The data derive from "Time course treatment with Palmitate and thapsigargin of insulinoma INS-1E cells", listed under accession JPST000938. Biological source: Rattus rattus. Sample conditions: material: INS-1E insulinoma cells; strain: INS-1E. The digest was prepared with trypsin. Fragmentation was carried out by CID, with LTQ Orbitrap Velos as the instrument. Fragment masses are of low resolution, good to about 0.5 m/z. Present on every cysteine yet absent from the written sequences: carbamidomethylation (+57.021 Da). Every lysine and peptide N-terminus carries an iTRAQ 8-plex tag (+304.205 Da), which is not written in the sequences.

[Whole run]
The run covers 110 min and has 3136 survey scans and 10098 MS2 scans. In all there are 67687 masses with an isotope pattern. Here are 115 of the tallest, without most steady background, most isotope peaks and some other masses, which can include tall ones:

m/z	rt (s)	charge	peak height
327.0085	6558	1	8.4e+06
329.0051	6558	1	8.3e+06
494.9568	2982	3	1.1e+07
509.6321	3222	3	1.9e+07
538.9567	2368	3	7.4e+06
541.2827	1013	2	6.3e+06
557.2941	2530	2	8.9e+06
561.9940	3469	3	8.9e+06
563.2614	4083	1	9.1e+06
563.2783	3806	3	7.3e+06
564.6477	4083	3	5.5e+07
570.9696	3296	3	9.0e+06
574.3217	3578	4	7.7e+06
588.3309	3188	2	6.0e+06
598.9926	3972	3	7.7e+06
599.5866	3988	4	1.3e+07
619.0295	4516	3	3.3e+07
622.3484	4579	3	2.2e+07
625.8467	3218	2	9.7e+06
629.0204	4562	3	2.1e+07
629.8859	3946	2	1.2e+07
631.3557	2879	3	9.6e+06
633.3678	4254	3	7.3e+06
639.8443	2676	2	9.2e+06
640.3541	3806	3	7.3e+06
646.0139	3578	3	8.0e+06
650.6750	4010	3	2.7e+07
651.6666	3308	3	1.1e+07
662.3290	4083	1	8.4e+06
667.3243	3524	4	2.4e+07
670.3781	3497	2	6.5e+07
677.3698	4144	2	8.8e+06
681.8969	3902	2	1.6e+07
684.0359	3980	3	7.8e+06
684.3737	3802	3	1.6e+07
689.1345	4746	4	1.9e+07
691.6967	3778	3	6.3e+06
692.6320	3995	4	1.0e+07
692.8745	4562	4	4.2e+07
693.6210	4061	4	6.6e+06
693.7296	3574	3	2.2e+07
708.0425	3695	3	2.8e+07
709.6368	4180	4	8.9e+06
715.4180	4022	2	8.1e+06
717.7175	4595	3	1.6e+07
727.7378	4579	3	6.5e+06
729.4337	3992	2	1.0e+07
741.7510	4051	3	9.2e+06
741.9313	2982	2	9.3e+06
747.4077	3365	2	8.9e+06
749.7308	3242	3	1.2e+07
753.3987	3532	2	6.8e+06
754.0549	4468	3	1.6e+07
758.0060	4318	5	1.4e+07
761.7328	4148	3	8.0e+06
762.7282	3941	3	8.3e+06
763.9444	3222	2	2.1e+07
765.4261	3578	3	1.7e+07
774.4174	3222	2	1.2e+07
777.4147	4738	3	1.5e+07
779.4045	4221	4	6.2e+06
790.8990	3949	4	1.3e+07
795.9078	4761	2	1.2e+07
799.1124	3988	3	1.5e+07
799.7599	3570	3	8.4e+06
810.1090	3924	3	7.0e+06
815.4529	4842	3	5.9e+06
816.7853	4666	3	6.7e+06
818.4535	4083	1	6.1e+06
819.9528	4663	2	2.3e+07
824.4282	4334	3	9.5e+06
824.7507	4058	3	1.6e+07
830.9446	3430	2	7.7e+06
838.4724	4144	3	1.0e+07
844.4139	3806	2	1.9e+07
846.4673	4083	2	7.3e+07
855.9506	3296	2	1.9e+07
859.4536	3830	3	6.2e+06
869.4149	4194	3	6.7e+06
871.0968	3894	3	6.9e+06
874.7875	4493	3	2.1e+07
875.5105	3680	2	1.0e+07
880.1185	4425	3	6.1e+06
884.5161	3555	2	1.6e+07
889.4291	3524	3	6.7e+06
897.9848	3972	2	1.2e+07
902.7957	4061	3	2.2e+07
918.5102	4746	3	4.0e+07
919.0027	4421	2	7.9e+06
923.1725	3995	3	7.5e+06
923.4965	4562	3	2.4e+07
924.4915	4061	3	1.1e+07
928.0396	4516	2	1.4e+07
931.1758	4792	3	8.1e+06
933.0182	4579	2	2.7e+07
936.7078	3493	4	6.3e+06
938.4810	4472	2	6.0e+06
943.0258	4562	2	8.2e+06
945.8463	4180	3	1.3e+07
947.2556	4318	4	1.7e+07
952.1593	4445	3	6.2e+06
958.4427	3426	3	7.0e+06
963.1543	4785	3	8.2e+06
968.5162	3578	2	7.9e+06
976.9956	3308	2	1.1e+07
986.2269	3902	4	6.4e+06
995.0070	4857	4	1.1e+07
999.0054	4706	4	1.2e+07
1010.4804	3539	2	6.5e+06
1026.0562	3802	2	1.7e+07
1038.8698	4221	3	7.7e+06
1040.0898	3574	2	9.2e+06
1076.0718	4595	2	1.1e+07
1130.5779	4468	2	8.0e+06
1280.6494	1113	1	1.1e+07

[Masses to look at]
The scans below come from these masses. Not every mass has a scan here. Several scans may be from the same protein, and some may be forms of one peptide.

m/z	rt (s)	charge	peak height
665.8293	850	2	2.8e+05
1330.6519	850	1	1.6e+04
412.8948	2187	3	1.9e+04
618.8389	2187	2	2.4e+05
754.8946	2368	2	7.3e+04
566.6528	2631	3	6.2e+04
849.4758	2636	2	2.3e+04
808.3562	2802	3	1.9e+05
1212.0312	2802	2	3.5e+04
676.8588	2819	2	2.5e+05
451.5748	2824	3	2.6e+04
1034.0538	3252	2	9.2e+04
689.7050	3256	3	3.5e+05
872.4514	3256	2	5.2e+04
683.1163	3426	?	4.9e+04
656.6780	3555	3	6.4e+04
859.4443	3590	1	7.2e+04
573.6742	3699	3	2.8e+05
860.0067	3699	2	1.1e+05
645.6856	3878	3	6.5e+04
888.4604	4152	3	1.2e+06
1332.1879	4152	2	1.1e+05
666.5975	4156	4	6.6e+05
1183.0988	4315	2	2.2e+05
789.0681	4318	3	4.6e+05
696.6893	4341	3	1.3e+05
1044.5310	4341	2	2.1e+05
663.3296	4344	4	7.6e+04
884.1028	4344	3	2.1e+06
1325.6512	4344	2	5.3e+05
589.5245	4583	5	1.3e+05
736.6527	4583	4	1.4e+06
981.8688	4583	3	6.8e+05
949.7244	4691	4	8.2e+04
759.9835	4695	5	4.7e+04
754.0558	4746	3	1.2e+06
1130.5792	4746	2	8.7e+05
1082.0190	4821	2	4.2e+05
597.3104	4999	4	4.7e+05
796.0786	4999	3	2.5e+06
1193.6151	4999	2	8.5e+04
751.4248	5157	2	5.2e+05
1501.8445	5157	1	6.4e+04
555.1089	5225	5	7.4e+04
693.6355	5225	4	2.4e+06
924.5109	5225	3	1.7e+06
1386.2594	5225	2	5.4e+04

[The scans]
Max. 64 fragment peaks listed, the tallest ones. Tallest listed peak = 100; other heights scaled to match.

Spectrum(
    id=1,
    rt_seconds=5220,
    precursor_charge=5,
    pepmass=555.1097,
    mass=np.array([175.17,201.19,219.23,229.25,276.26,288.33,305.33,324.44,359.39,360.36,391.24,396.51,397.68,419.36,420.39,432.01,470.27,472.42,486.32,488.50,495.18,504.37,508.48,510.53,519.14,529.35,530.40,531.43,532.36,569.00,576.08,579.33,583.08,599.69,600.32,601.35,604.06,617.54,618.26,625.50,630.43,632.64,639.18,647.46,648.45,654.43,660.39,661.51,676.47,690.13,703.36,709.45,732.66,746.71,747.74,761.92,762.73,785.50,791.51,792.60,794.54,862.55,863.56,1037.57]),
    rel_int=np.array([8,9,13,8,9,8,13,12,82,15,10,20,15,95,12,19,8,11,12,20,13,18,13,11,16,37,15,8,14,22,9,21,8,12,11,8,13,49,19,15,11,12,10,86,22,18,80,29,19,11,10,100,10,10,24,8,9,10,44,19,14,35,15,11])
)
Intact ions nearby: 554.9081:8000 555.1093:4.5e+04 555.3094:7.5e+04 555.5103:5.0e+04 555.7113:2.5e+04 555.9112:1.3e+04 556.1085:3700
Peak annotations: 175.17 = y1 | 288.33 = y2 | 359.39 = y3 | 472.42 = y4 | 529.35 = y5 | 676.47 = y6 | 791.51 = y7 | 396.51 = y7^2+ | 862.55 = y8 | 432.01 = y8^2+ | 488.50 = y9^2+ | 470.27 = y10^3+ | 617.54 = y14^3+ | 660.39 = y15^3+ | 709.45 = y16^3+ | 785.50 = y18^3+ | 419.36 = b1 | 532.36 = b2 | 647.46 = b3 | 794.54 = b4 | 1037.57 = b6 | 630.43 = b3-NH3 | 504.37 = a2 | 360.36 = y3 iso1 | 420.39 = b1 iso1 | 530.40 = y5 iso1 | 648.45 = b3 iso1 | 792.60 = y7 iso1 | 863.56 = y8 iso1
Rank 1: NLDFQDVLDKLADM(ox)GIAIR [0.99]

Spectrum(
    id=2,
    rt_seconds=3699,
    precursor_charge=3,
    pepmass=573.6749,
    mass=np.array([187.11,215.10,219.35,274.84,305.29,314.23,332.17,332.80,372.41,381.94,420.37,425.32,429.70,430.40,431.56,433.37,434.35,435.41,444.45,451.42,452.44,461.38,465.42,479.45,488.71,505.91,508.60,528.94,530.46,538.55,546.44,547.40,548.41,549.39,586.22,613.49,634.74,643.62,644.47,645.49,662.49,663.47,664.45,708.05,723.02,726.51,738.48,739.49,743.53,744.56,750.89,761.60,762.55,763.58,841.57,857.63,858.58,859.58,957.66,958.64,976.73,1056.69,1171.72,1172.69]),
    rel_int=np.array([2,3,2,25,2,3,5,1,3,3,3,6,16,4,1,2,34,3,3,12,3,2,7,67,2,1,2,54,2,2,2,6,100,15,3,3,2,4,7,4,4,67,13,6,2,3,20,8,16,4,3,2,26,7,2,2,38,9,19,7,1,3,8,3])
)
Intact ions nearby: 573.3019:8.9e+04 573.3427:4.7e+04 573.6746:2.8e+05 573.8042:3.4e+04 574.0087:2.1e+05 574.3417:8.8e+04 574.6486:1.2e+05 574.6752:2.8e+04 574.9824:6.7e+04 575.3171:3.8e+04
Peak annotations: 451.42 = y1 | 548.41 = y2 | 274.84 = y2^2+ | 663.47 = y3 | 762.55 = y4 | 381.94 = y4^2+ | 976.73 = y6 | 643.62 = y9^2+ | 434.35 = b1 | 644.47 = b3 | 743.53 = b4 | 858.58 = b5 | 429.70 = b5^2+ | 957.66 = b6 | 479.45 = b6^2+ | 1056.69 = b7 | 528.94 = b7^2+ | 1171.72 = b8 | 435.41 = b1 iso1 | 452.44 = y1 iso1 | 549.39 = y2 iso1 | 664.45 = y3 iso1 | 763.58 = y4 iso1 | 859.58 = b5 iso1 | 1172.69 = b8 iso1
Rank 1: EPLVDVVDPK [0.99]

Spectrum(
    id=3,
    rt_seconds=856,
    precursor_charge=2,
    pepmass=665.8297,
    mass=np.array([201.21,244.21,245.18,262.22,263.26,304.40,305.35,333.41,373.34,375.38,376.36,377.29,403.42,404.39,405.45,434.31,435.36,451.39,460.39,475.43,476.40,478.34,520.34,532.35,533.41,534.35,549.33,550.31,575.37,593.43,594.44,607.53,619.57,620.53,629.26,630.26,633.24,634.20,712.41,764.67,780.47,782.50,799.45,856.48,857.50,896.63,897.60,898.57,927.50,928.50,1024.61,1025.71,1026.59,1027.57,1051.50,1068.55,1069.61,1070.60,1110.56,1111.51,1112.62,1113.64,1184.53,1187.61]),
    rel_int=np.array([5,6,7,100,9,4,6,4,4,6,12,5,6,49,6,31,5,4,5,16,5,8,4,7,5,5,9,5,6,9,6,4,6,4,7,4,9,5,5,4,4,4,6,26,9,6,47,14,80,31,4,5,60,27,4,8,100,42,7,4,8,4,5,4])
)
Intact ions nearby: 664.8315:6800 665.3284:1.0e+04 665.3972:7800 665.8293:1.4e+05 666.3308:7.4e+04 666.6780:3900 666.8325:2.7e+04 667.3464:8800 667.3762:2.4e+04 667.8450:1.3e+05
Peak annotations: 262.22 = y2 | 377.29 = y3 | 434.31 = y4 | 549.33 = y5 | 712.41 = y6 | 799.45 = y7 | 856.48 = y8 | 927.50 = y9 | 404.39 = b1 | 475.43 = b2 | 619.57 = b4 | 782.50 = b5 | 897.60 = b6 | 1069.61 = b8 | 244.21 = y2-H2O | 245.18 = y2-NH3 | 764.67 = b5-H2O | 1051.50 = b8-H2O | 376.36 = a1 | 405.45 = b1 iso1 | 435.36 = y4 iso1 | 476.40 = b2 iso1 | 857.50 = y8 iso1 | 898.57 = b6 iso1 | 928.50 = y9 iso1 | 1070.60 = b8 iso1
Rank 1: VAGSYDGDSR [0.99]

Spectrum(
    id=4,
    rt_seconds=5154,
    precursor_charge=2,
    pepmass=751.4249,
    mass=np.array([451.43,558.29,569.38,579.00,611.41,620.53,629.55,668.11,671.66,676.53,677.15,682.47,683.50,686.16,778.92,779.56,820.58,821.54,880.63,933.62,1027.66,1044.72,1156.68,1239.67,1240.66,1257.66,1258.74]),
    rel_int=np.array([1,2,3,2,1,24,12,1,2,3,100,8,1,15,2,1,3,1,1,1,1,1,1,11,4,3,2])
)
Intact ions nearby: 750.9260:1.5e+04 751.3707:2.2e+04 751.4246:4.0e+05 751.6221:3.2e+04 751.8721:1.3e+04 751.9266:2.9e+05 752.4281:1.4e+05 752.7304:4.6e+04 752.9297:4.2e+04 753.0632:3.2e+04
Peak annotations: 820.58 = y7 | 569.38 = b2 | 682.47 = b3 | 779.56 = b4 | 880.63 = b5 | 1027.66 = b6 | 1156.68 = b7 | 1257.66 = b8 | 1239.67 = b8-H2O | 683.50 = b3 iso1 | 821.54 = y7 iso1 | 1240.66 = b8-H2O iso1 | 1258.74 = b8 iso1
Rank 1: TYLPTFETII [0.90]

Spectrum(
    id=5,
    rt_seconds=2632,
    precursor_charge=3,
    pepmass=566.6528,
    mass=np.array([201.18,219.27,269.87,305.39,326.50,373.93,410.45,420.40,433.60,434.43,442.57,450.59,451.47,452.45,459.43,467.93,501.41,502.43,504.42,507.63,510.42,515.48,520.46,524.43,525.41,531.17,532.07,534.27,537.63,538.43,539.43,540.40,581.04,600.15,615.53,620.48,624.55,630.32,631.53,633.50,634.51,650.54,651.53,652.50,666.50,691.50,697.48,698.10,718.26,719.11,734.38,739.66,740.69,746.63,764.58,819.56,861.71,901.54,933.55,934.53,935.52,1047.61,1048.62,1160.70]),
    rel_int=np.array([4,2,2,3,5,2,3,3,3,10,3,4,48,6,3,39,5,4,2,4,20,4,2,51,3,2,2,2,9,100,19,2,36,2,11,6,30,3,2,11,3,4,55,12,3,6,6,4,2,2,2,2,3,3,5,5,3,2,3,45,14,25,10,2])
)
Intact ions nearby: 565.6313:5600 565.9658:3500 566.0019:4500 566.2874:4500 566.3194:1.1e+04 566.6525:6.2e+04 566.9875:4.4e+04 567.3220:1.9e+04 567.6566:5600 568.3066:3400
Peak annotations: 451.47 = y1 | 538.43 = y2 | 651.53 = y3 | 764.58 = y4 | 504.42 = y6^2+ | 434.43 = b1 | 691.50 = b3 | 819.56 = b4 | 410.45 = b4^2+ | 934.53 = b5 | 467.93 = b5^2+ | 1047.61 = b6 | 524.43 = b6^2+ | 1160.70 = b7 | 581.04 = b7^2+ | 624.55 = b8^2+ | 520.46 = y2-H2O | 746.63 = y4-H2O | 615.53 = b8-H2O^2+ | 452.45 = y1 iso1 | 539.43 = y2 iso1 | 652.50 = y3 iso1 | 935.52 = b5 iso1 | 1048.62 = b6 iso1
Rank 1: EEQQDILSK [0.99]

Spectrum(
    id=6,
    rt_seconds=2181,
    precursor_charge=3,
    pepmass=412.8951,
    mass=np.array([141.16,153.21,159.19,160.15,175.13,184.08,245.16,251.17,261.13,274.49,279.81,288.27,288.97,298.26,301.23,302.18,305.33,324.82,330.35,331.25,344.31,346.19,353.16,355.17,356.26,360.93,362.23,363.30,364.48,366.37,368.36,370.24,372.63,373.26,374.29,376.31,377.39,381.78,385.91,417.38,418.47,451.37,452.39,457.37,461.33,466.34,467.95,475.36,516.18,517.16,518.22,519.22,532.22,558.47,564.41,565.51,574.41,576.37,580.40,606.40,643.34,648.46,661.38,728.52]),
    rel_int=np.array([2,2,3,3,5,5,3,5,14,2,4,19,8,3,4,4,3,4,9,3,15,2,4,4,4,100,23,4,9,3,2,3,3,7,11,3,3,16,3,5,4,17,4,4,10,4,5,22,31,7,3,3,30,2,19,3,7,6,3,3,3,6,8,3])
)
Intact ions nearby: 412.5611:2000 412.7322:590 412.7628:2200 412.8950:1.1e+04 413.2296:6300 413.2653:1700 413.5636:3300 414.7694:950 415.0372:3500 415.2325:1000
Peak annotations: 175.13 = y1 | 288.27 = y2 | 532.22 = y4 | 661.38 = y5 | 381.78 = y6^2+ | 362.23 = b1 | 475.36 = b2 | 576.37 = b3 | 457.37 = b2-H2O | 344.31 = b4-H2O^2+ | 363.30 = b1 iso1
Rank 1: GLTEDEIR [0.99]

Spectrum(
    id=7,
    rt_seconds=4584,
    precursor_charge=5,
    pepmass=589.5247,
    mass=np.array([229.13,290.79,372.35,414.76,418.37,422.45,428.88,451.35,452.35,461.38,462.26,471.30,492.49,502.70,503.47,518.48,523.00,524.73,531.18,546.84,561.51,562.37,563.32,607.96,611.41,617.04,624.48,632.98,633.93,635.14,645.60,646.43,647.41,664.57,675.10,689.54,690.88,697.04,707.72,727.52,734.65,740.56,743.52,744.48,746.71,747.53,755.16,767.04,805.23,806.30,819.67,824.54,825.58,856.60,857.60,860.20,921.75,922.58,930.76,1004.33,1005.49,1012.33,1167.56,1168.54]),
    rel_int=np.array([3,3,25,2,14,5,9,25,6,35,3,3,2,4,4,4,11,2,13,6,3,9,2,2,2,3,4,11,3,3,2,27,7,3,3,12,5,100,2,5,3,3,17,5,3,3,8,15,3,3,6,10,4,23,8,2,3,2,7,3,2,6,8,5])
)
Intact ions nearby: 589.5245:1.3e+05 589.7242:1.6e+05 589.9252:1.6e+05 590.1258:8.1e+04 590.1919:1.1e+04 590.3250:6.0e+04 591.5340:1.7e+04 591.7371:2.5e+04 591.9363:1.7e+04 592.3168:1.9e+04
Peak annotations: 451.35 = y1 | 727.52 = y3 | 824.54 = y4 | 461.38 = y5^2+ | 697.04 = y15^3+ | 767.04 = y17^3+ | 418.37 = b1 | 646.43 = b3 | 743.52 = b4 | 372.35 = b4^2+ | 856.60 = b5 | 428.88 = b5^2+ | 562.37 = y2-H2O | 452.35 = y1 iso1 | 563.32 = y2-H2O iso1 | 647.41 = b3 iso1 | 744.48 = b4 iso1 | 825.58 = y4 iso1 | 857.60 = b5 iso1
Rank 1: IIDPLPPIDHSEIDYPPFEK [0.99]

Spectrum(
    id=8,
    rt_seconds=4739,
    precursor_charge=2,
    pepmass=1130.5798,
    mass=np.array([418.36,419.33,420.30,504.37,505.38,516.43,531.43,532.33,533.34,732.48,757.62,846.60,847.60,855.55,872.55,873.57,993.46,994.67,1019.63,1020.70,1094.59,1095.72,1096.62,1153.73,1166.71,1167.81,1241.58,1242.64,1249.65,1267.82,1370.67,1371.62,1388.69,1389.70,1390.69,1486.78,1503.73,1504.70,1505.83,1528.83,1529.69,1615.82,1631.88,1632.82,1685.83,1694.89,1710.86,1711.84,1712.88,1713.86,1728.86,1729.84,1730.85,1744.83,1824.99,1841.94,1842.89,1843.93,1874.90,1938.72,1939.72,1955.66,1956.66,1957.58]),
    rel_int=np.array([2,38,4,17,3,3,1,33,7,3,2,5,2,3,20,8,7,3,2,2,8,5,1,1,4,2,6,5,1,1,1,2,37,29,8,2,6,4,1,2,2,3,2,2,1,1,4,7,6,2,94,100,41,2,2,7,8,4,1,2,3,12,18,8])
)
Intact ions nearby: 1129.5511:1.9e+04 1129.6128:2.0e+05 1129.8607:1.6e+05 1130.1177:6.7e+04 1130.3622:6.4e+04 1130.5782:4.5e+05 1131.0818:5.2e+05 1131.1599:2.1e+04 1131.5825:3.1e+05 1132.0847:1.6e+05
Peak annotations: 516.43 = y4 | 732.48 = y6 | 846.60 = y7 | 993.46 = y8 | 1094.59 = y9 | 1241.58 = y10 | 1388.69 = y11 | 1503.73 = y12 | 1728.86 = y14 | 1841.94 = y15 | 419.33 = b1 | 532.33 = b2 | 872.55 = b5 | 1019.63 = b6 | 1166.71 = b7 | 1528.83 = b10 | 1615.82 = b11 | 1744.83 = b12 | 1370.67 = y11-H2O | 1710.86 = y14-H2O | 1711.84 = y14-NH3 | 855.55 = b5-NH3 | 1249.65 = b8-H2O | 504.37 = a2 | 420.30 = b1 iso1 | 533.34 = b2 iso1 | 847.60 = y7 iso1 | 873.57 = b5 iso1 | 1020.70 = b6 iso1 | 1095.72 = y9 iso1 | 1167.81 = b7 iso1 | 1242.64 = y10 iso1 | 1389.70 = y11 iso1 | 1504.70 = y12 iso1 | 1529.69 = b10 iso1 | 1712.88 = y14-NH3 iso1 | 1729.84 = y14 iso1 | 1842.89 = y15 iso1
Rank 1: NIPQDFFTFNSEEIVR [0.99]

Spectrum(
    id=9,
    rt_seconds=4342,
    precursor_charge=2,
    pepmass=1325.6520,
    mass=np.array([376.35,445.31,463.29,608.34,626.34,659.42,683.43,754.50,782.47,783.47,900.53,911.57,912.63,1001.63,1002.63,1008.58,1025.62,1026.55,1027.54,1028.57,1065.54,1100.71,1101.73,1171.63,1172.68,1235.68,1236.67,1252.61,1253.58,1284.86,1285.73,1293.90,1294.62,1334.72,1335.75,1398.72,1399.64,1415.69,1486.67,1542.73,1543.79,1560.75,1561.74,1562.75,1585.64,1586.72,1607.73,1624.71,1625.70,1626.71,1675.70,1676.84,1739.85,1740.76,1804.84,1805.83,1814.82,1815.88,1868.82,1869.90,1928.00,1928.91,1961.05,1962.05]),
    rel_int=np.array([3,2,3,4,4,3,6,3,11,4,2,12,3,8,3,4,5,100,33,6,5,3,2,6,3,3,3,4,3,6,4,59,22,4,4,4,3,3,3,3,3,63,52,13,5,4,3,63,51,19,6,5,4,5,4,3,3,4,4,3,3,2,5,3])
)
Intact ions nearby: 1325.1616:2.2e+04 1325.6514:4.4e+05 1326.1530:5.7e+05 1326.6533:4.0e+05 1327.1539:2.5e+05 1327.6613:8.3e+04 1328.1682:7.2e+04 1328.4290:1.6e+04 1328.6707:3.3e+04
Peak annotations: 1065.54 = y9 | 1235.68 = y11 | 1398.72 = y12 | 1624.71 = y14 | 1739.85 = y15 | 1868.82 = y16 | 376.35 = b1 | 463.29 = b2 | 626.34 = b3 | 683.43 = b4 | 782.47 = b5 | 911.57 = b6 | 1026.55 = b7 | 1252.61 = b9 | 1415.69 = b10 | 1486.67 = b11 | 1814.82 = b14 | 1928.00 = b15 | 1607.73 = y14-NH3 | 445.31 = b2-H2O | 608.34 = b3-H2O | 1008.58 = b7-H2O | 754.50 = a5 | 783.47 = b5 iso1 | 912.63 = b6 iso1 | 1027.54 = b7 iso1 | 1253.58 = b9 iso1 | 1399.64 = y12 iso1 | 1625.70 = y14 iso1 | 1740.76 = y15 iso1 | 1815.88 = b14 iso1 | 1869.90 = y16 iso1 | 1928.91 = b15 iso1
Rank 1: ASYGVEDPEYAVTQLAQTTM(ox)R [0.99]

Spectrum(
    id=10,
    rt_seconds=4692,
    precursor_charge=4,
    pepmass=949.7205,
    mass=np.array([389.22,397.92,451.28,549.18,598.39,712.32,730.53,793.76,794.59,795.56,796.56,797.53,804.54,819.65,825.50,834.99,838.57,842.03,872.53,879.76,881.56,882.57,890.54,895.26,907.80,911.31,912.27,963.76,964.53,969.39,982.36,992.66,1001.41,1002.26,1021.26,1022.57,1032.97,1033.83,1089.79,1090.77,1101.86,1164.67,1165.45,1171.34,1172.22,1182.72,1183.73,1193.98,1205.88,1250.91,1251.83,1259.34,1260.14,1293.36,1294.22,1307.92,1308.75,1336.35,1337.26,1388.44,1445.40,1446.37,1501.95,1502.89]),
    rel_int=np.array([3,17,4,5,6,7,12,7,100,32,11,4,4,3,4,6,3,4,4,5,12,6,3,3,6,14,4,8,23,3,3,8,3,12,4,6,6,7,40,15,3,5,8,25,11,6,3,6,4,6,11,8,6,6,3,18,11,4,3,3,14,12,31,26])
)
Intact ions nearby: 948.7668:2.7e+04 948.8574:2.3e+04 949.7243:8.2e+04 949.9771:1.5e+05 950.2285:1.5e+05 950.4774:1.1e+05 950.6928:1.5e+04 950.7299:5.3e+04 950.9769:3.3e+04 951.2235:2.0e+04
Peak annotations: 451.28 = y1 | 598.39 = y2 | 794.59 = y4 | 397.92 = y4^2+ | 1022.57 = y6 | 1182.72 = y7 | 982.36 = b6 | 1032.97 = b12^2+ | 1089.79 = b13^2+ | 1171.34 = b14^2+ | 1307.92 = b16^2+ | 1445.40 = b18^2+ | 1501.95 = b19^2+ | 890.54 = y5-NH3 | 1164.67 = y7-H2O | 1165.45 = y7-NH3 | 964.53 = b6-H2O | 911.31 = b5 or b10^2+ | 795.56 = y4 iso1 | 1183.73 = y7 iso1
Rank 1: SDFQEACVFKDEIYCICDIPVM(ox)K [0.90]

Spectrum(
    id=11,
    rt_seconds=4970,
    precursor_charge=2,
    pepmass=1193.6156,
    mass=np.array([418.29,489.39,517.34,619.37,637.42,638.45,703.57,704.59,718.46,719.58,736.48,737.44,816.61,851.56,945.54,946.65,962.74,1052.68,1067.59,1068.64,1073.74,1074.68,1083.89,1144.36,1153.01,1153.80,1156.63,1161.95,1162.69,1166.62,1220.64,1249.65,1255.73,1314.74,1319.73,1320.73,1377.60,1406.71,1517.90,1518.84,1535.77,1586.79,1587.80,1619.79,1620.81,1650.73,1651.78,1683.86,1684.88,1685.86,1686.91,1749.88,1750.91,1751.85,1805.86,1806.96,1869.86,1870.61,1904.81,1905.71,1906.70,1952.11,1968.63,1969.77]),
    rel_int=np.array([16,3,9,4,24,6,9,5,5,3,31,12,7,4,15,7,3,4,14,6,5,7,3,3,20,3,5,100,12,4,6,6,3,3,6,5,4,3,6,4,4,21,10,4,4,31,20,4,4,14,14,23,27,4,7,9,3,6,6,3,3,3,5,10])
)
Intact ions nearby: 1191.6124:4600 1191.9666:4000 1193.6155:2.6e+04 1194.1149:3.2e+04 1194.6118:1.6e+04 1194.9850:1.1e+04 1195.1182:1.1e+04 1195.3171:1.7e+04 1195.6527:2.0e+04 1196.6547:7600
Peak annotations: 637.42 = y5 | 736.48 = y6 | 851.56 = y7 | 1067.59 = y9 | 1166.62 = y10 | 1683.86 = y14 | 1869.86 = y16 | 418.29 = b1 | 517.34 = b2 | 703.57 = b4 | 816.61 = b5 | 945.54 = b6 | 1073.74 = b7 | 1220.64 = b8 | 1319.73 = b9 | 1406.71 = b10 | 1535.77 = b11 | 1650.73 = b12 | 1749.88 = b13 | 619.37 = y5-H2O | 718.46 = y6-H2O | 1517.90 = b11-H2O | 489.39 = a2 | 638.45 = y5 iso1 | 704.59 = b4 iso1 | 719.58 = y6-H2O iso1 | 737.44 = y6 iso1 | 946.65 = b6 iso1 | 1068.64 = y9 iso1 | 1320.73 = b9 iso1 | 1651.78 = b12 iso1 | 1684.88 = y14 iso1 | 1750.91 = b13 iso1
Rank 1: IVGELEQM(ox)VSEDVPLDHR [0.99]

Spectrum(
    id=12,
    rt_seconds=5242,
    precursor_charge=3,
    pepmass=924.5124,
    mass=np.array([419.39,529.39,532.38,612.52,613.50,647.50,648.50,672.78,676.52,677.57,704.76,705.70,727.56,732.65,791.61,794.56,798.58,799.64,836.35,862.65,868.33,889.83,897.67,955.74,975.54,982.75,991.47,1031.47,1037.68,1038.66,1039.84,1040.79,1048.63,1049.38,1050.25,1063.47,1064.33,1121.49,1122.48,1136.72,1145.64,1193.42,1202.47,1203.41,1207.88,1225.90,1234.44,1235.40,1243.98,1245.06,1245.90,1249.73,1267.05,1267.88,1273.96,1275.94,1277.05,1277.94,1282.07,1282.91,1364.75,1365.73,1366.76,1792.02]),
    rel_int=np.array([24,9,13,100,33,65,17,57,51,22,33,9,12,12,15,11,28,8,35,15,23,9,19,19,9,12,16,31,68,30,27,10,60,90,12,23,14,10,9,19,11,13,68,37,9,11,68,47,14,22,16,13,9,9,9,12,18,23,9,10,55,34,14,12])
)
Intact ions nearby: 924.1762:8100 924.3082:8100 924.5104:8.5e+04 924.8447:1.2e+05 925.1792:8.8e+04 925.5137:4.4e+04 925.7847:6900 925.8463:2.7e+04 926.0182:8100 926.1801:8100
The same neutral mass as scan 1, at another charge and at about the same time. The peaks in common include scan 1's b2, b3, b4, b6, y5, y6, y7 and y8.
Peak annotations: 529.39 = y5 | 676.52 = y6 | 791.61 = y7 | 862.65 = y8 | 975.54 = y9 | 704.76 = y10^2+ | 868.33 = y13^2+ | 1063.47 = y16^2+ | 419.39 = b1 | 532.38 = b2 | 647.50 = b3 | 794.56 = b4 | 1037.68 = b6 | 1136.72 = b7 | 1249.73 = b8 | 1364.75 = b9 | 955.74 = b11^2+ | 991.47 = b12^2+ | 1048.63 = b13^2+ | 648.50 = b3 iso1 | 677.57 = y6 iso1 | 1038.66 = b6 iso1 | 1365.73 = b9 iso1
Rank 1: NLDFQDVLDKLADM(ox)GIAIR [0.99]

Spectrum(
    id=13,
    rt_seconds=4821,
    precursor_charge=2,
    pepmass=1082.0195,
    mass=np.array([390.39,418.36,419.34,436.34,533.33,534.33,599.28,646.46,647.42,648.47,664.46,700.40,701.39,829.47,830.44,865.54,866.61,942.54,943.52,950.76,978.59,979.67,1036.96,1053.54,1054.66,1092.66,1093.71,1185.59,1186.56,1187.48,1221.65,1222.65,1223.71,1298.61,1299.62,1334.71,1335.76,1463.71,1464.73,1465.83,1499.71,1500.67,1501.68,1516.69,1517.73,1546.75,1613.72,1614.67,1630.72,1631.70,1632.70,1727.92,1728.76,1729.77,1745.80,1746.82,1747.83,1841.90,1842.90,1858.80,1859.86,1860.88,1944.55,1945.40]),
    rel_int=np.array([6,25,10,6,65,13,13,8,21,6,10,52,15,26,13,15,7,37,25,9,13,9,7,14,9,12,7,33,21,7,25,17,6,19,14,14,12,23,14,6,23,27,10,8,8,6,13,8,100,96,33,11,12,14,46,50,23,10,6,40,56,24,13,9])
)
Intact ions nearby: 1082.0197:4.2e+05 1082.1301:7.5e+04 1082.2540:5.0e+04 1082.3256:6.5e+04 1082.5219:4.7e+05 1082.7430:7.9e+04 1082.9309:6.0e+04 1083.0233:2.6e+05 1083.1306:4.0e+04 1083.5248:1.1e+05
Peak annotations: 418.36 = y3 | 646.46 = y5 | 1092.66 = y9 | 534.33 = b2 | 1186.56 = b7 | 1517.73 = b10 | 1745.80 = b12 | 1859.86 = b13 | 829.47 = y7-NH3 | 1053.54 = b6-H2O | 1499.71 = b10-H2O | 1500.67 = b10-NH3 | 1841.90 = b13-H2O | 830.44 = y7-NH3 iso1 | 1054.66 = b6-H2O iso1 | 1093.71 = y9 iso1 | 1187.48 = b7 iso1 | 1501.68 = b10-NH3 iso1 | 1746.82 = b12 iso1 | 1860.88 = b13 iso1
Rank 1: TQNIM(ox)YDMISDLNER [0.80]

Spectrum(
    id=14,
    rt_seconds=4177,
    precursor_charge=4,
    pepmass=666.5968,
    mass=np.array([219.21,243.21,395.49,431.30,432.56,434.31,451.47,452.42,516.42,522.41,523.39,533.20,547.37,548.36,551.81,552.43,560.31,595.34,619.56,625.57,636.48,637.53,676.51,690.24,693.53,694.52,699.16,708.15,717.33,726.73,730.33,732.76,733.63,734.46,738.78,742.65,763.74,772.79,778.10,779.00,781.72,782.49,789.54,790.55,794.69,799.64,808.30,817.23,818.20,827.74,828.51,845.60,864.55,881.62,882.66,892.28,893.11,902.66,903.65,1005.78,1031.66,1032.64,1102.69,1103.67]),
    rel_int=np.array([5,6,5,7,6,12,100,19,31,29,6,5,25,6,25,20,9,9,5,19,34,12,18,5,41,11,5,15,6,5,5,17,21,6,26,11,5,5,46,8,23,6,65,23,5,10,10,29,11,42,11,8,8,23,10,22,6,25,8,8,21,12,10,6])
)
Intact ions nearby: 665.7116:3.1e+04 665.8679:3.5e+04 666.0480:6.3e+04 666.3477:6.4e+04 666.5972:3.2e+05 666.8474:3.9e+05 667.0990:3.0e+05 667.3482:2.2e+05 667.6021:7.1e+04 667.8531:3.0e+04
Peak annotations: 451.47 = y1 | 522.41 = y2 | 636.48 = y3 | 693.53 = y4 | 708.15 = y11^2+ | 781.72 = y12^2+ | 817.23 = y13^2+ | 434.31 = b1 | 547.37 = b2 | 789.54 = b4 | 902.66 = b5 | 1031.66 = b6 | 516.42 = b6^2+ | 1102.69 = b7 | 625.57 = b8^2+ | 742.65 = b10^2+ | 778.10 = b11^2+ | 827.74 = b12^2+ | 892.28 = b13^2+ | 676.51 = y4-NH3 | 864.55 = y6-NH3 | 733.63 = b10-H2O^2+ | 1005.78 = b16-H2O^2+ | 881.62 = y6 or y14^2+ | 452.42 = y1 iso1 | 523.39 = y2 iso1 | 548.36 = b2 iso1 | 637.53 = y3 iso1 | 694.52 = y4 iso1 | 790.55 = b4 iso1 | 903.65 = b5 iso1 | 1032.64 = b6 iso1 | 1103.67 = b7 iso1
Rank 1: ELLELEAM(ox)SM(ox)AVESTGNAK [0.99]

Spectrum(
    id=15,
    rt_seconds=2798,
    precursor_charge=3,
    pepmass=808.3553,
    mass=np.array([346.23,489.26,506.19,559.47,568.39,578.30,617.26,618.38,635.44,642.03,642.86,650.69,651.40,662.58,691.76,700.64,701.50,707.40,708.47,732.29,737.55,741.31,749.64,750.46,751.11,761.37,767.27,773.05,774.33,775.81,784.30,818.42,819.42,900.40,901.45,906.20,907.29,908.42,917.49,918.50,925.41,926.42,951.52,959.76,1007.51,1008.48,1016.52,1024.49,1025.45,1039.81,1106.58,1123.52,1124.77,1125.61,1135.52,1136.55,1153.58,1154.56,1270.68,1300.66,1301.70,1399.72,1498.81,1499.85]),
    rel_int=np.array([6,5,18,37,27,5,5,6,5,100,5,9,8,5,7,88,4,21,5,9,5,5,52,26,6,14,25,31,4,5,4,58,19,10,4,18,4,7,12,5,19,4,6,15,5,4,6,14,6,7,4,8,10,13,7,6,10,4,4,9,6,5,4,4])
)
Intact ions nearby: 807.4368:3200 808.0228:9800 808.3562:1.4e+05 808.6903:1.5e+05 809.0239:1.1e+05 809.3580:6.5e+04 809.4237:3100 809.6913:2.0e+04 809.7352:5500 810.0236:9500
Peak annotations: 346.23 = y3 | 506.19 = y4 | 635.44 = y5 | 1270.68 = y10 | 1016.52 = y17^2+ | 951.52 = b6 | 1153.58 = b8 | 959.76 = b14^2+ | 1124.77 = b17^2+ | 489.26 = y4-NH3 | 617.26 = y5-H2O | 732.29 = y6-NH3 | 1135.52 = b8-H2O | 1024.49 = a7 | 1136.55 = b8-H2O iso1 | 1154.56 = b8 iso1
Rank 1: SSDEPMTTYVVCNECGNR [0.90]

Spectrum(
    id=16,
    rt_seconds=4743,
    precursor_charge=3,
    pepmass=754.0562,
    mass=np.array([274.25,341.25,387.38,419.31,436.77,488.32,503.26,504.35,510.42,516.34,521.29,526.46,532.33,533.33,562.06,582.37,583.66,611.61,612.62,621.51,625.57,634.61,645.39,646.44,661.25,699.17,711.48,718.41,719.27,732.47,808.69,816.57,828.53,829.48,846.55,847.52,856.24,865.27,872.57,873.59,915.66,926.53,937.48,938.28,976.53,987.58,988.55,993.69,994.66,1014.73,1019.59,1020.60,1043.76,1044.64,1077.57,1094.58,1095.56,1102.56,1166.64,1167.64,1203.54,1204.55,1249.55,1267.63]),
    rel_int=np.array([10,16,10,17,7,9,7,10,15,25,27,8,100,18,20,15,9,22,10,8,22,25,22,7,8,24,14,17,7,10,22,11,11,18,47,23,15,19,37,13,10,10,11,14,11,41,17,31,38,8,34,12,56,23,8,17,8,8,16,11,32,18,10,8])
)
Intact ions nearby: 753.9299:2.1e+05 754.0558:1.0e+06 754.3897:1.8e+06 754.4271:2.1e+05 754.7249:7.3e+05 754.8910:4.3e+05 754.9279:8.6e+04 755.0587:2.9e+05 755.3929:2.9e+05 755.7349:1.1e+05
Same neutral mass as scan 8, in a different charge state and at about the same time. Recurring here: scan 8's b2, b5, b6, b7, y4, y6, y7 and y9.
Peak annotations: 274.25 = y2 | 387.38 = y3 | 516.34 = y4 | 645.39 = y5 | 732.47 = y6 | 846.55 = y7 | 1094.58 = y9 | 621.51 = y10^2+ | 816.57 = y13^2+ | 865.27 = y14^2+ | 419.31 = b1 | 532.33 = b2 | 872.57 = b5 | 436.77 = b5^2+ | 1019.59 = b6 | 1166.64 = b7 | 1267.63 = b8 | 634.61 = b8^2+ | 808.69 = b11^2+ | 937.48 = b13^2+ | 1043.76 = b15^2+ | 829.48 = y7-NH3 | 976.53 = y8-NH3 | 488.32 = y8-H2O^2+ | 1077.57 = y9-NH3 | 625.57 = b8-H2O^2+ | 504.35 = a2 | 993.69 = y8 or b14^2+ | 533.33 = b2 iso1 | 646.44 = y5 iso1 | 847.52 = y7 iso1 | 873.59 = b5 iso1 | 1020.60 = b6 iso1 | 1095.56 = y9 iso1 | 1167.64 = b7 iso1
Rank 1: NIPQDFFTFNSEEIVR [0.99]

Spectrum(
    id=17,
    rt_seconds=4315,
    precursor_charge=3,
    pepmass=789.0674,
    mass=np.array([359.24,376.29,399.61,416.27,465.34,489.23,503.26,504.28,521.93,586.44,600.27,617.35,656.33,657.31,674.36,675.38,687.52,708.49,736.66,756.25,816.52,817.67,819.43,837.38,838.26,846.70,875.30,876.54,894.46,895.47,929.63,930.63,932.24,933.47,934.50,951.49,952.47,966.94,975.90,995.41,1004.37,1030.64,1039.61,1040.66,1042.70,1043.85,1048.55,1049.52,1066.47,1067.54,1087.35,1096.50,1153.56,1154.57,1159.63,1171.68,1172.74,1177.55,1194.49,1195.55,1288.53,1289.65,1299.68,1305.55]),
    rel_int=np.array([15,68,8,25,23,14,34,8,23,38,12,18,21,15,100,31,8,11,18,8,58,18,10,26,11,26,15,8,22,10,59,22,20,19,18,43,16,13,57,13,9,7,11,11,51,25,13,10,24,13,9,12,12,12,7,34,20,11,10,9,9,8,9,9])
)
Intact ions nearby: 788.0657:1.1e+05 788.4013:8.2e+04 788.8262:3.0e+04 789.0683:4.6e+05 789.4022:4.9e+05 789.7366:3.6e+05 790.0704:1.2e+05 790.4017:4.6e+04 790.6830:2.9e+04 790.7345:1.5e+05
Peak annotations: 359.24 = y3 | 416.27 = y4 | 503.26 = y5 | 617.35 = y6 | 674.36 = y7 | 837.38 = y8 | 894.46 = y9 | 951.49 = y10 | 1066.47 = y11 | 1194.49 = y12 | 376.29 = b1 | 586.44 = b3 | 687.52 = b4 | 816.52 = b5 | 929.63 = b6 | 1042.70 = b7 | 1171.68 = b8 | 736.66 = b11^2+ | 846.70 = b13^2+ | 875.30 = b14^2+ | 932.24 = b15^2+ | 975.90 = b16^2+ | 1004.37 = b17^2+ | 600.27 = y6-NH3 | 656.33 = y7-H2O | 819.43 = y8-H2O | 1177.55 = y12-NH3 | 1305.55 = y13-H2O | 504.28 = y5 iso1 | 675.38 = y7 iso1 | 817.67 = b5 iso1 | 838.26 = y8 iso1 | 895.47 = y9 iso1 | 930.63 = b6 iso1 | 952.47 = y10 iso1 | 1043.85 = b7 iso1 | 1067.54 = y11 iso1 | 1172.74 = b8 iso1 | 1195.55 = y12 iso1
Rank 1: APITELLEQN(deam)GGYGNSGPSR [0.98]

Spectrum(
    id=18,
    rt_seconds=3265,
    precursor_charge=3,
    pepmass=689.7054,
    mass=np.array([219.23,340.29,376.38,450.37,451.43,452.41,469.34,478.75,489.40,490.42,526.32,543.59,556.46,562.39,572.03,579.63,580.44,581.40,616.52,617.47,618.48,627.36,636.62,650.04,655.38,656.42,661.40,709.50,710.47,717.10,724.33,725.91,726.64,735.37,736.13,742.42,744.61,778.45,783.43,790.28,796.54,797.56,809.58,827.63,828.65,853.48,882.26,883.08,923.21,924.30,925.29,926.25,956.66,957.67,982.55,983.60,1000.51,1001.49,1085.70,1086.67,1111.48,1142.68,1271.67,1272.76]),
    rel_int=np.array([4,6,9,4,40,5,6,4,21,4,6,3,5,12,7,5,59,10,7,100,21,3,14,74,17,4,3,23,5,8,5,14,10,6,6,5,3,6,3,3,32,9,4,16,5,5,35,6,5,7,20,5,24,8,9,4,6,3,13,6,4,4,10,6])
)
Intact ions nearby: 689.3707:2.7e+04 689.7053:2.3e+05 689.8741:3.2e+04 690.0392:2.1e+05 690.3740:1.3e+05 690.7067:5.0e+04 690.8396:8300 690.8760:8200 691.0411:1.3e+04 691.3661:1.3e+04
Peak annotations: 451.43 = y1 | 580.44 = y2 | 709.50 = y3 | 796.54 = y4 | 982.55 = y6 | 1111.48 = y7 | 556.46 = y7^2+ | 725.91 = y10^2+ | 376.38 = b1 | 489.40 = b2 | 617.47 = b3 | 827.63 = b5 | 956.66 = b6 | 1085.70 = b7 | 543.59 = b7^2+ | 1142.68 = b8 | 572.03 = b8^2+ | 1271.67 = b9 | 636.62 = b9^2+ | 744.61 = b11^2+ | 562.39 = y2-H2O | 778.45 = y4-H2O | 717.10 = y10-H2O^2+ | 452.41 = y1 iso1 | 490.42 = b2 iso1 | 581.40 = y2 iso1 | 618.48 = b3 iso1 | 710.47 = y3 iso1 | 797.56 = y4 iso1 | 828.65 = b5 iso1 | 957.67 = b6 iso1 | 983.60 = y6 iso1 | 1086.67 = b7 iso1 | 1272.76 = b9 iso1
Rank 1: ALQPLEEGESEEK [0.99]

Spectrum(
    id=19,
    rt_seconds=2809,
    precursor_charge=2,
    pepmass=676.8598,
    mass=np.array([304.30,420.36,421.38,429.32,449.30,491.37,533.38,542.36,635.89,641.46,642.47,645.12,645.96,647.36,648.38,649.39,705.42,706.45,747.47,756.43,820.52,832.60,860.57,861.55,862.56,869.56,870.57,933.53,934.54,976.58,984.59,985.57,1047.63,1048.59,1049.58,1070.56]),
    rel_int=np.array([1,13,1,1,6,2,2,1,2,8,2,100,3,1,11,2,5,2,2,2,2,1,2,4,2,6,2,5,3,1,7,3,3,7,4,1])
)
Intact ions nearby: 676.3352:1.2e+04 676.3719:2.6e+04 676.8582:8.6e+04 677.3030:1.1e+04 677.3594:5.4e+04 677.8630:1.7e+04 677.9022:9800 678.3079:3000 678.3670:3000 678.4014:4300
Peak annotations: 705.42 = y7 | 933.53 = y9 | 420.36 = b1 | 533.38 = b2 | 648.38 = b3 | 747.47 = b4 | 860.57 = b5 | 1047.63 = b7-NH3 | 421.38 = b1 iso1 | 649.39 = b3 iso1 | 706.45 = y7 iso1 | 934.54 = y9 iso1
Rank 1: DIDVIM(ox)GGGR [0.90]

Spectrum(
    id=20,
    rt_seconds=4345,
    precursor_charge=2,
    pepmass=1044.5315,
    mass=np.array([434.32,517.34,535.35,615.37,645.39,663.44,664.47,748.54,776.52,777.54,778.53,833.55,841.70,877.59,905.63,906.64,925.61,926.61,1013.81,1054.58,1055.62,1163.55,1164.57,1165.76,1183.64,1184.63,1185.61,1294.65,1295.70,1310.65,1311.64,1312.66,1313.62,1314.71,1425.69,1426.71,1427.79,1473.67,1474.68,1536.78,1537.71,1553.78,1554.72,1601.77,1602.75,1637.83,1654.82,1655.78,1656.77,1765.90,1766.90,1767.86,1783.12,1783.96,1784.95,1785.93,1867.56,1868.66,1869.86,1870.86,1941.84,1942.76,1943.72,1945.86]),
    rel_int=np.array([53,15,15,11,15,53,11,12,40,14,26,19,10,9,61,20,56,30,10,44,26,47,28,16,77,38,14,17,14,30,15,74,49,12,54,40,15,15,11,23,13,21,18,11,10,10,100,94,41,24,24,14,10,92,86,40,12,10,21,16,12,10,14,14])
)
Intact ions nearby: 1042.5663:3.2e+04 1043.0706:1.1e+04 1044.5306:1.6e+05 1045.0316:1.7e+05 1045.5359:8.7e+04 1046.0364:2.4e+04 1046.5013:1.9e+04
Peak annotations: 615.37 = y5 | 778.53 = y6 | 925.61 = y7 | 1054.58 = y8 | 1183.64 = y9 | 1312.66 = y10 | 1425.69 = y11 | 1553.78 = y12 | 1654.82 = y13 | 434.32 = b1 | 535.35 = b2 | 663.44 = b3 | 776.52 = b4 | 905.63 = b5 | 1163.55 = b7 | 1310.65 = b8 | 1473.67 = b9 | 1601.77 = b10 | 1294.65 = y10-H2O | 1536.78 = y12-NH3 | 1637.83 = y13-NH3 | 517.34 = b2-H2O | 645.39 = b3-H2O | 748.54 = a4 | 877.59 = a5 | 664.47 = b3 iso1 | 906.64 = b5 iso1 | 926.61 = y7 iso1 | 1055.62 = y8 iso1 | 1164.57 = b7 iso1 | 1184.63 = y9 iso1 | 1295.70 = y10-H2O iso1 | 1311.64 = b8 iso1 | 1313.62 = y10 iso1 | 1426.71 = y11 iso1 | 1474.68 = b9 iso1 | 1537.71 = y12-NH3 iso1 | 1554.72 = y12 iso1 | 1602.75 = b10 iso1 | 1655.78 = y13 iso1
Rank 1: ETQLEEEFYQQALR [0.99]

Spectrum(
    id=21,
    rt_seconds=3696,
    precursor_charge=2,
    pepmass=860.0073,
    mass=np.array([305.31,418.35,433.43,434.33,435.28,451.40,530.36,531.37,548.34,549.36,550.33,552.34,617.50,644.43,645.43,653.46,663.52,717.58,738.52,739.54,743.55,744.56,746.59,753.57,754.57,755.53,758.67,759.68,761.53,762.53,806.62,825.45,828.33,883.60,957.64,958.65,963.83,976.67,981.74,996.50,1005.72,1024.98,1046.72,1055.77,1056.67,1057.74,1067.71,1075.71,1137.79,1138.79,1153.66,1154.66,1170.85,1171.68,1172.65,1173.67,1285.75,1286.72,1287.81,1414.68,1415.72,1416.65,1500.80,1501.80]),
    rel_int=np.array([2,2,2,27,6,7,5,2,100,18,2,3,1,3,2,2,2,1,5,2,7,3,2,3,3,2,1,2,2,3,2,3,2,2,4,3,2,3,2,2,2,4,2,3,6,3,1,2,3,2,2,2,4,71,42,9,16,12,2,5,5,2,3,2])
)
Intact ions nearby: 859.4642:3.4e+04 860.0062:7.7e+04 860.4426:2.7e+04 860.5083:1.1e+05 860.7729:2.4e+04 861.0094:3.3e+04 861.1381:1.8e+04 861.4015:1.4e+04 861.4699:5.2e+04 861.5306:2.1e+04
Same neutral mass as scan 2, at another charge and at about the same time. Shared peaks include scan 2's b6, b7, b8, y1, y2, y3, y4 and y6.
Peak annotations: 451.40 = y1 | 548.34 = y2 | 663.52 = y3 | 762.53 = y4 | 976.67 = y6 | 1075.71 = y7 | 1285.75 = y9 | 434.33 = b1 | 644.43 = b3 | 743.55 = b4 | 957.64 = b6 | 1056.67 = b7 | 1171.68 = b8 | 530.36 = y2-H2O | 1170.85 = y8-H2O | 1153.66 = b8-H2O | 435.28 = b1 iso1 | 549.36 = y2 iso1 | 1154.66 = b8-H2O iso1 | 1172.65 = b8 iso1 | 1286.72 = y9 iso1
Rank 1: EPLVDVVDPK [0.99]

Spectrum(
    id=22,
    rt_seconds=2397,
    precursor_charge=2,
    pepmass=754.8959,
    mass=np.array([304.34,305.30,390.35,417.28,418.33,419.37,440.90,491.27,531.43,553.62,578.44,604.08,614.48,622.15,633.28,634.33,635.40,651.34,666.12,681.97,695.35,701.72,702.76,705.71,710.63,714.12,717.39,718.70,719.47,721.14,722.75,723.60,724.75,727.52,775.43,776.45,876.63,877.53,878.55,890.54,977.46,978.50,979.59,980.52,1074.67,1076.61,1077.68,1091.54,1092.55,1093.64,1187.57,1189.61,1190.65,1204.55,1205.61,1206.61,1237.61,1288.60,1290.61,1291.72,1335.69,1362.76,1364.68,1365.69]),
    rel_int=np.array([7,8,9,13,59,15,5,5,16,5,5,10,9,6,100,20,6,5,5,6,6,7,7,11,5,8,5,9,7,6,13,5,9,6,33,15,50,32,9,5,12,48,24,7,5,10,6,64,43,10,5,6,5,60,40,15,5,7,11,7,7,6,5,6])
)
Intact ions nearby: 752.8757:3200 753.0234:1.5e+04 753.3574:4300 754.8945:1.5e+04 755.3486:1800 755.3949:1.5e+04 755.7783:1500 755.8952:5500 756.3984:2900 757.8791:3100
Peak annotations: 417.28 = y3 | 633.28 = y5 | 978.50 = y8 | 1091.54 = y9 | 418.33 = b1 | 531.43 = b2 | 876.63 = b5 | 614.48 = b3-H2O | 1074.67 = b7-H2O | 1189.61 = b8-NH3 | 390.35 = a1 | 419.37 = b1 iso1 | 634.33 = y5 iso1 | 979.59 = y8 iso1
Rank 1: LLTEDSENQR [0.99]

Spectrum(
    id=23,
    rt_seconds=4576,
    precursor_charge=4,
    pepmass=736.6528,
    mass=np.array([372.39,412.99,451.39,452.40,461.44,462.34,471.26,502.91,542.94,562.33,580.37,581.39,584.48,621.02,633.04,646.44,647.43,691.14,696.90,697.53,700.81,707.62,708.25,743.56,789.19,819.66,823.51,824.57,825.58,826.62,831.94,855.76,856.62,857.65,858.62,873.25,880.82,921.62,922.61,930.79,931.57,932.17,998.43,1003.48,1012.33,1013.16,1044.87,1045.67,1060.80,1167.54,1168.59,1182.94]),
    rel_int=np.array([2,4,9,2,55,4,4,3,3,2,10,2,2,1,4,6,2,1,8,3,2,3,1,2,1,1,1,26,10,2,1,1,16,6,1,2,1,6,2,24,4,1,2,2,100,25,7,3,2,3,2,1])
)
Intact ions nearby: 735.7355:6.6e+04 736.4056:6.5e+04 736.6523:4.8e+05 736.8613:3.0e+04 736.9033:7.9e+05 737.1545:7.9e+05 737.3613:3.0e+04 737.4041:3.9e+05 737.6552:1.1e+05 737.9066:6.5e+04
Same neutral mass as scan 7, at another charge and at about the same time. The peaks in common include scan 7's b3, b4, b5, y1, y4 and y5^2+.
Peak annotations: 451.39 = y1 | 580.37 = y2 | 824.57 = y4 | 412.99 = y4^2+ | 921.62 = y5 | 461.44 = y5^2+ | 542.94 = y6^2+ | 1044.87 = y15^2+ | 646.44 = b3 | 743.56 = b4 | 856.62 = b5 | 873.25 = b13^2+ | 930.79 = b14^2+ | 1012.33 = b15^2+ | 1060.80 = b16^2+ | 562.33 = y2-H2O | 452.40 = y1 iso1 | 581.39 = y2 iso1 | 647.43 = b3 iso1 | 825.58 = y4 iso1 | 857.65 = b5 iso1 | 922.61 = y5 iso1
Rank 1: IIDPLPPIDHSEIDYPPFEK [0.99]

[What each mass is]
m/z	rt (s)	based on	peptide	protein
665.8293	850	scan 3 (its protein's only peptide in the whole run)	VAGSYDGDSR	Atm (rests on one peptide)
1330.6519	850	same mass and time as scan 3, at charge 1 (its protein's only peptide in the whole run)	VAGSYDGDSR	Atm (rests on one peptide)
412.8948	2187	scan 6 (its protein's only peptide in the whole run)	GLTEDEIR	Coq8b (rests on one peptide)
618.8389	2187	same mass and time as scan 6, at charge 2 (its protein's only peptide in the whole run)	GLTEDEIR	Coq8b (rests on one peptide)
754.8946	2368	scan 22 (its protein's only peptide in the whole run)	LLTEDSENQR	E2f3 (rests on one peptide)
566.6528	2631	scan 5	EEQQDILSK	Gak
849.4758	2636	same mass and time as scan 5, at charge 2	EEQQDILSK	Gak
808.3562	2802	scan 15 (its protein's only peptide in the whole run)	SSDEPMTTYVVCNECGNR	Tcea2 (rests on one peptide)
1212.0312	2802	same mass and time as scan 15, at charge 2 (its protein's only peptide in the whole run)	SSDEPMTTYVVCNECGNR	Tcea2 (rests on one peptide)
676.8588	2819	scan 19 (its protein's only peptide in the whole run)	DIDVIM(ox)GGGR	Alpl (rests on one peptide)
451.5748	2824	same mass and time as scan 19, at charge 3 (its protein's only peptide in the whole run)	DIDVIM(ox)GGGR	Alpl (rests on one peptide)
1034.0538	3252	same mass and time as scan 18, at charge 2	ALQPLEEGESEEK	Mvp
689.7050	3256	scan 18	ALQPLEEGESEEK	Mvp
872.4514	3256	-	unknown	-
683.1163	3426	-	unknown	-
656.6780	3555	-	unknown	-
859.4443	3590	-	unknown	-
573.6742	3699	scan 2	EPLVDVVDPK	Prmt1
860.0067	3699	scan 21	EPLVDVVDPK	Prmt1
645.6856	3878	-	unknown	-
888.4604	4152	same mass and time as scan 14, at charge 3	ELLELEAM(ox)SM(ox)AVESTGNAK	Mvp
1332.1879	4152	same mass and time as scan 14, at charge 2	ELLELEAM(ox)SM(ox)AVESTGNAK	Mvp
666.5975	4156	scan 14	ELLELEAM(ox)SM(ox)AVESTGNAK	Mvp
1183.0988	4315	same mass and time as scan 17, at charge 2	APITELLEQN(deam)GGYGNSGPSR	Gak
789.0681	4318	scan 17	APITELLEQN(deam)GGYGNSGPSR	Gak
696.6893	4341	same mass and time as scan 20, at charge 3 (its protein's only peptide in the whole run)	ETQLEEEFYQQALR	Sars2 (rests on one peptide)
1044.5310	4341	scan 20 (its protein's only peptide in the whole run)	ETQLEEEFYQQALR	Sars2 (rests on one peptide)
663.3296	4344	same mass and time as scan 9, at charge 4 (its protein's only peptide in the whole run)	ASYGVEDPEYAVTQLAQTTM(ox)R	Stoml2 (rests on one peptide)
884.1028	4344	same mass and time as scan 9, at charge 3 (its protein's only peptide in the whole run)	ASYGVEDPEYAVTQLAQTTM(ox)R	Stoml2 (rests on one peptide)
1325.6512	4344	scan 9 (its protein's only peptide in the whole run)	ASYGVEDPEYAVTQLAQTTM(ox)R	Stoml2 (rests on one peptide)
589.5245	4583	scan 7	IIDPLPPIDHSEIDYPPFEK	Ddx42
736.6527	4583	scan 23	IIDPLPPIDHSEIDYPPFEK	Ddx42
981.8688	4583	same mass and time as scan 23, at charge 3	IIDPLPPIDHSEIDYPPFEK	Ddx42
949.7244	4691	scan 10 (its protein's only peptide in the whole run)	SDFQEACVFKDEIYCICDIPVM(ox)K	Kbtbd7 (rests on one peptide)
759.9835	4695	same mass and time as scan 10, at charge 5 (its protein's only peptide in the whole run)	SDFQEACVFKDEIYCICDIPVM(ox)K	Kbtbd7 (rests on one peptide)
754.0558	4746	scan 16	NIPQDFFTFNSEEIVR	Enpp3
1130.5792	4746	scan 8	NIPQDFFTFNSEEIVR	Enpp3
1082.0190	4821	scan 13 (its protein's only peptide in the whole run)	TQNIM(ox)YDMISDLNER (uncertain)	Kcnn2, if the peptide is right (rests on one peptide)
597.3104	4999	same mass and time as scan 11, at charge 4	IVGELEQM(ox)VSEDVPLDHR	Hdlbp
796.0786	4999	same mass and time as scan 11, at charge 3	IVGELEQM(ox)VSEDVPLDHR	Hdlbp
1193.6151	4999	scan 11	IVGELEQM(ox)VSEDVPLDHR	Hdlbp
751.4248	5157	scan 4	TYLPTFETII	Enpp3
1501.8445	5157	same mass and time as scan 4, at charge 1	TYLPTFETII	Enpp3
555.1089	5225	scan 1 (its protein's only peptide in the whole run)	NLDFQDVLDKLADM(ox)GIAIR	Rtcb (rests on one peptide)
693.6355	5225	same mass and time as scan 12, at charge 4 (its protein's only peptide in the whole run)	NLDFQDVLDKLADM(ox)GIAIR	Rtcb (rests on one peptide)
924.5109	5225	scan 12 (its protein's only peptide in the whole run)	NLDFQDVLDKLADM(ox)GIAIR	Rtcb (rests on one peptide)
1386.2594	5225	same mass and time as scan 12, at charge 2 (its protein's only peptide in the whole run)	NLDFQDVLDKLADM(ox)GIAIR	Rtcb (rests on one peptide)

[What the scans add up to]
- Scans 4, 8 and 16: 2 peptides of Ectonucleotide pyrophosphatase/phosphodiesterase family member 3 (Enpp3, P97675, Rattus norvegicus). These scans cover residues 410-425 and 866-875 of its 875 residues.
- Scans 5 and 17: 2 peptides of Cyclin-G-associated kinase (Gak, P97874, Rattus norvegicus). These scans cover residues 326-345 and 738-746 of its 1305 residues.
- Scans 14 and 18: 2 peptides of Major vault protein (Mvp, Q62667, Rattus norvegicus). These scans cover residues 336-348 and 705-723 of its 861 residues.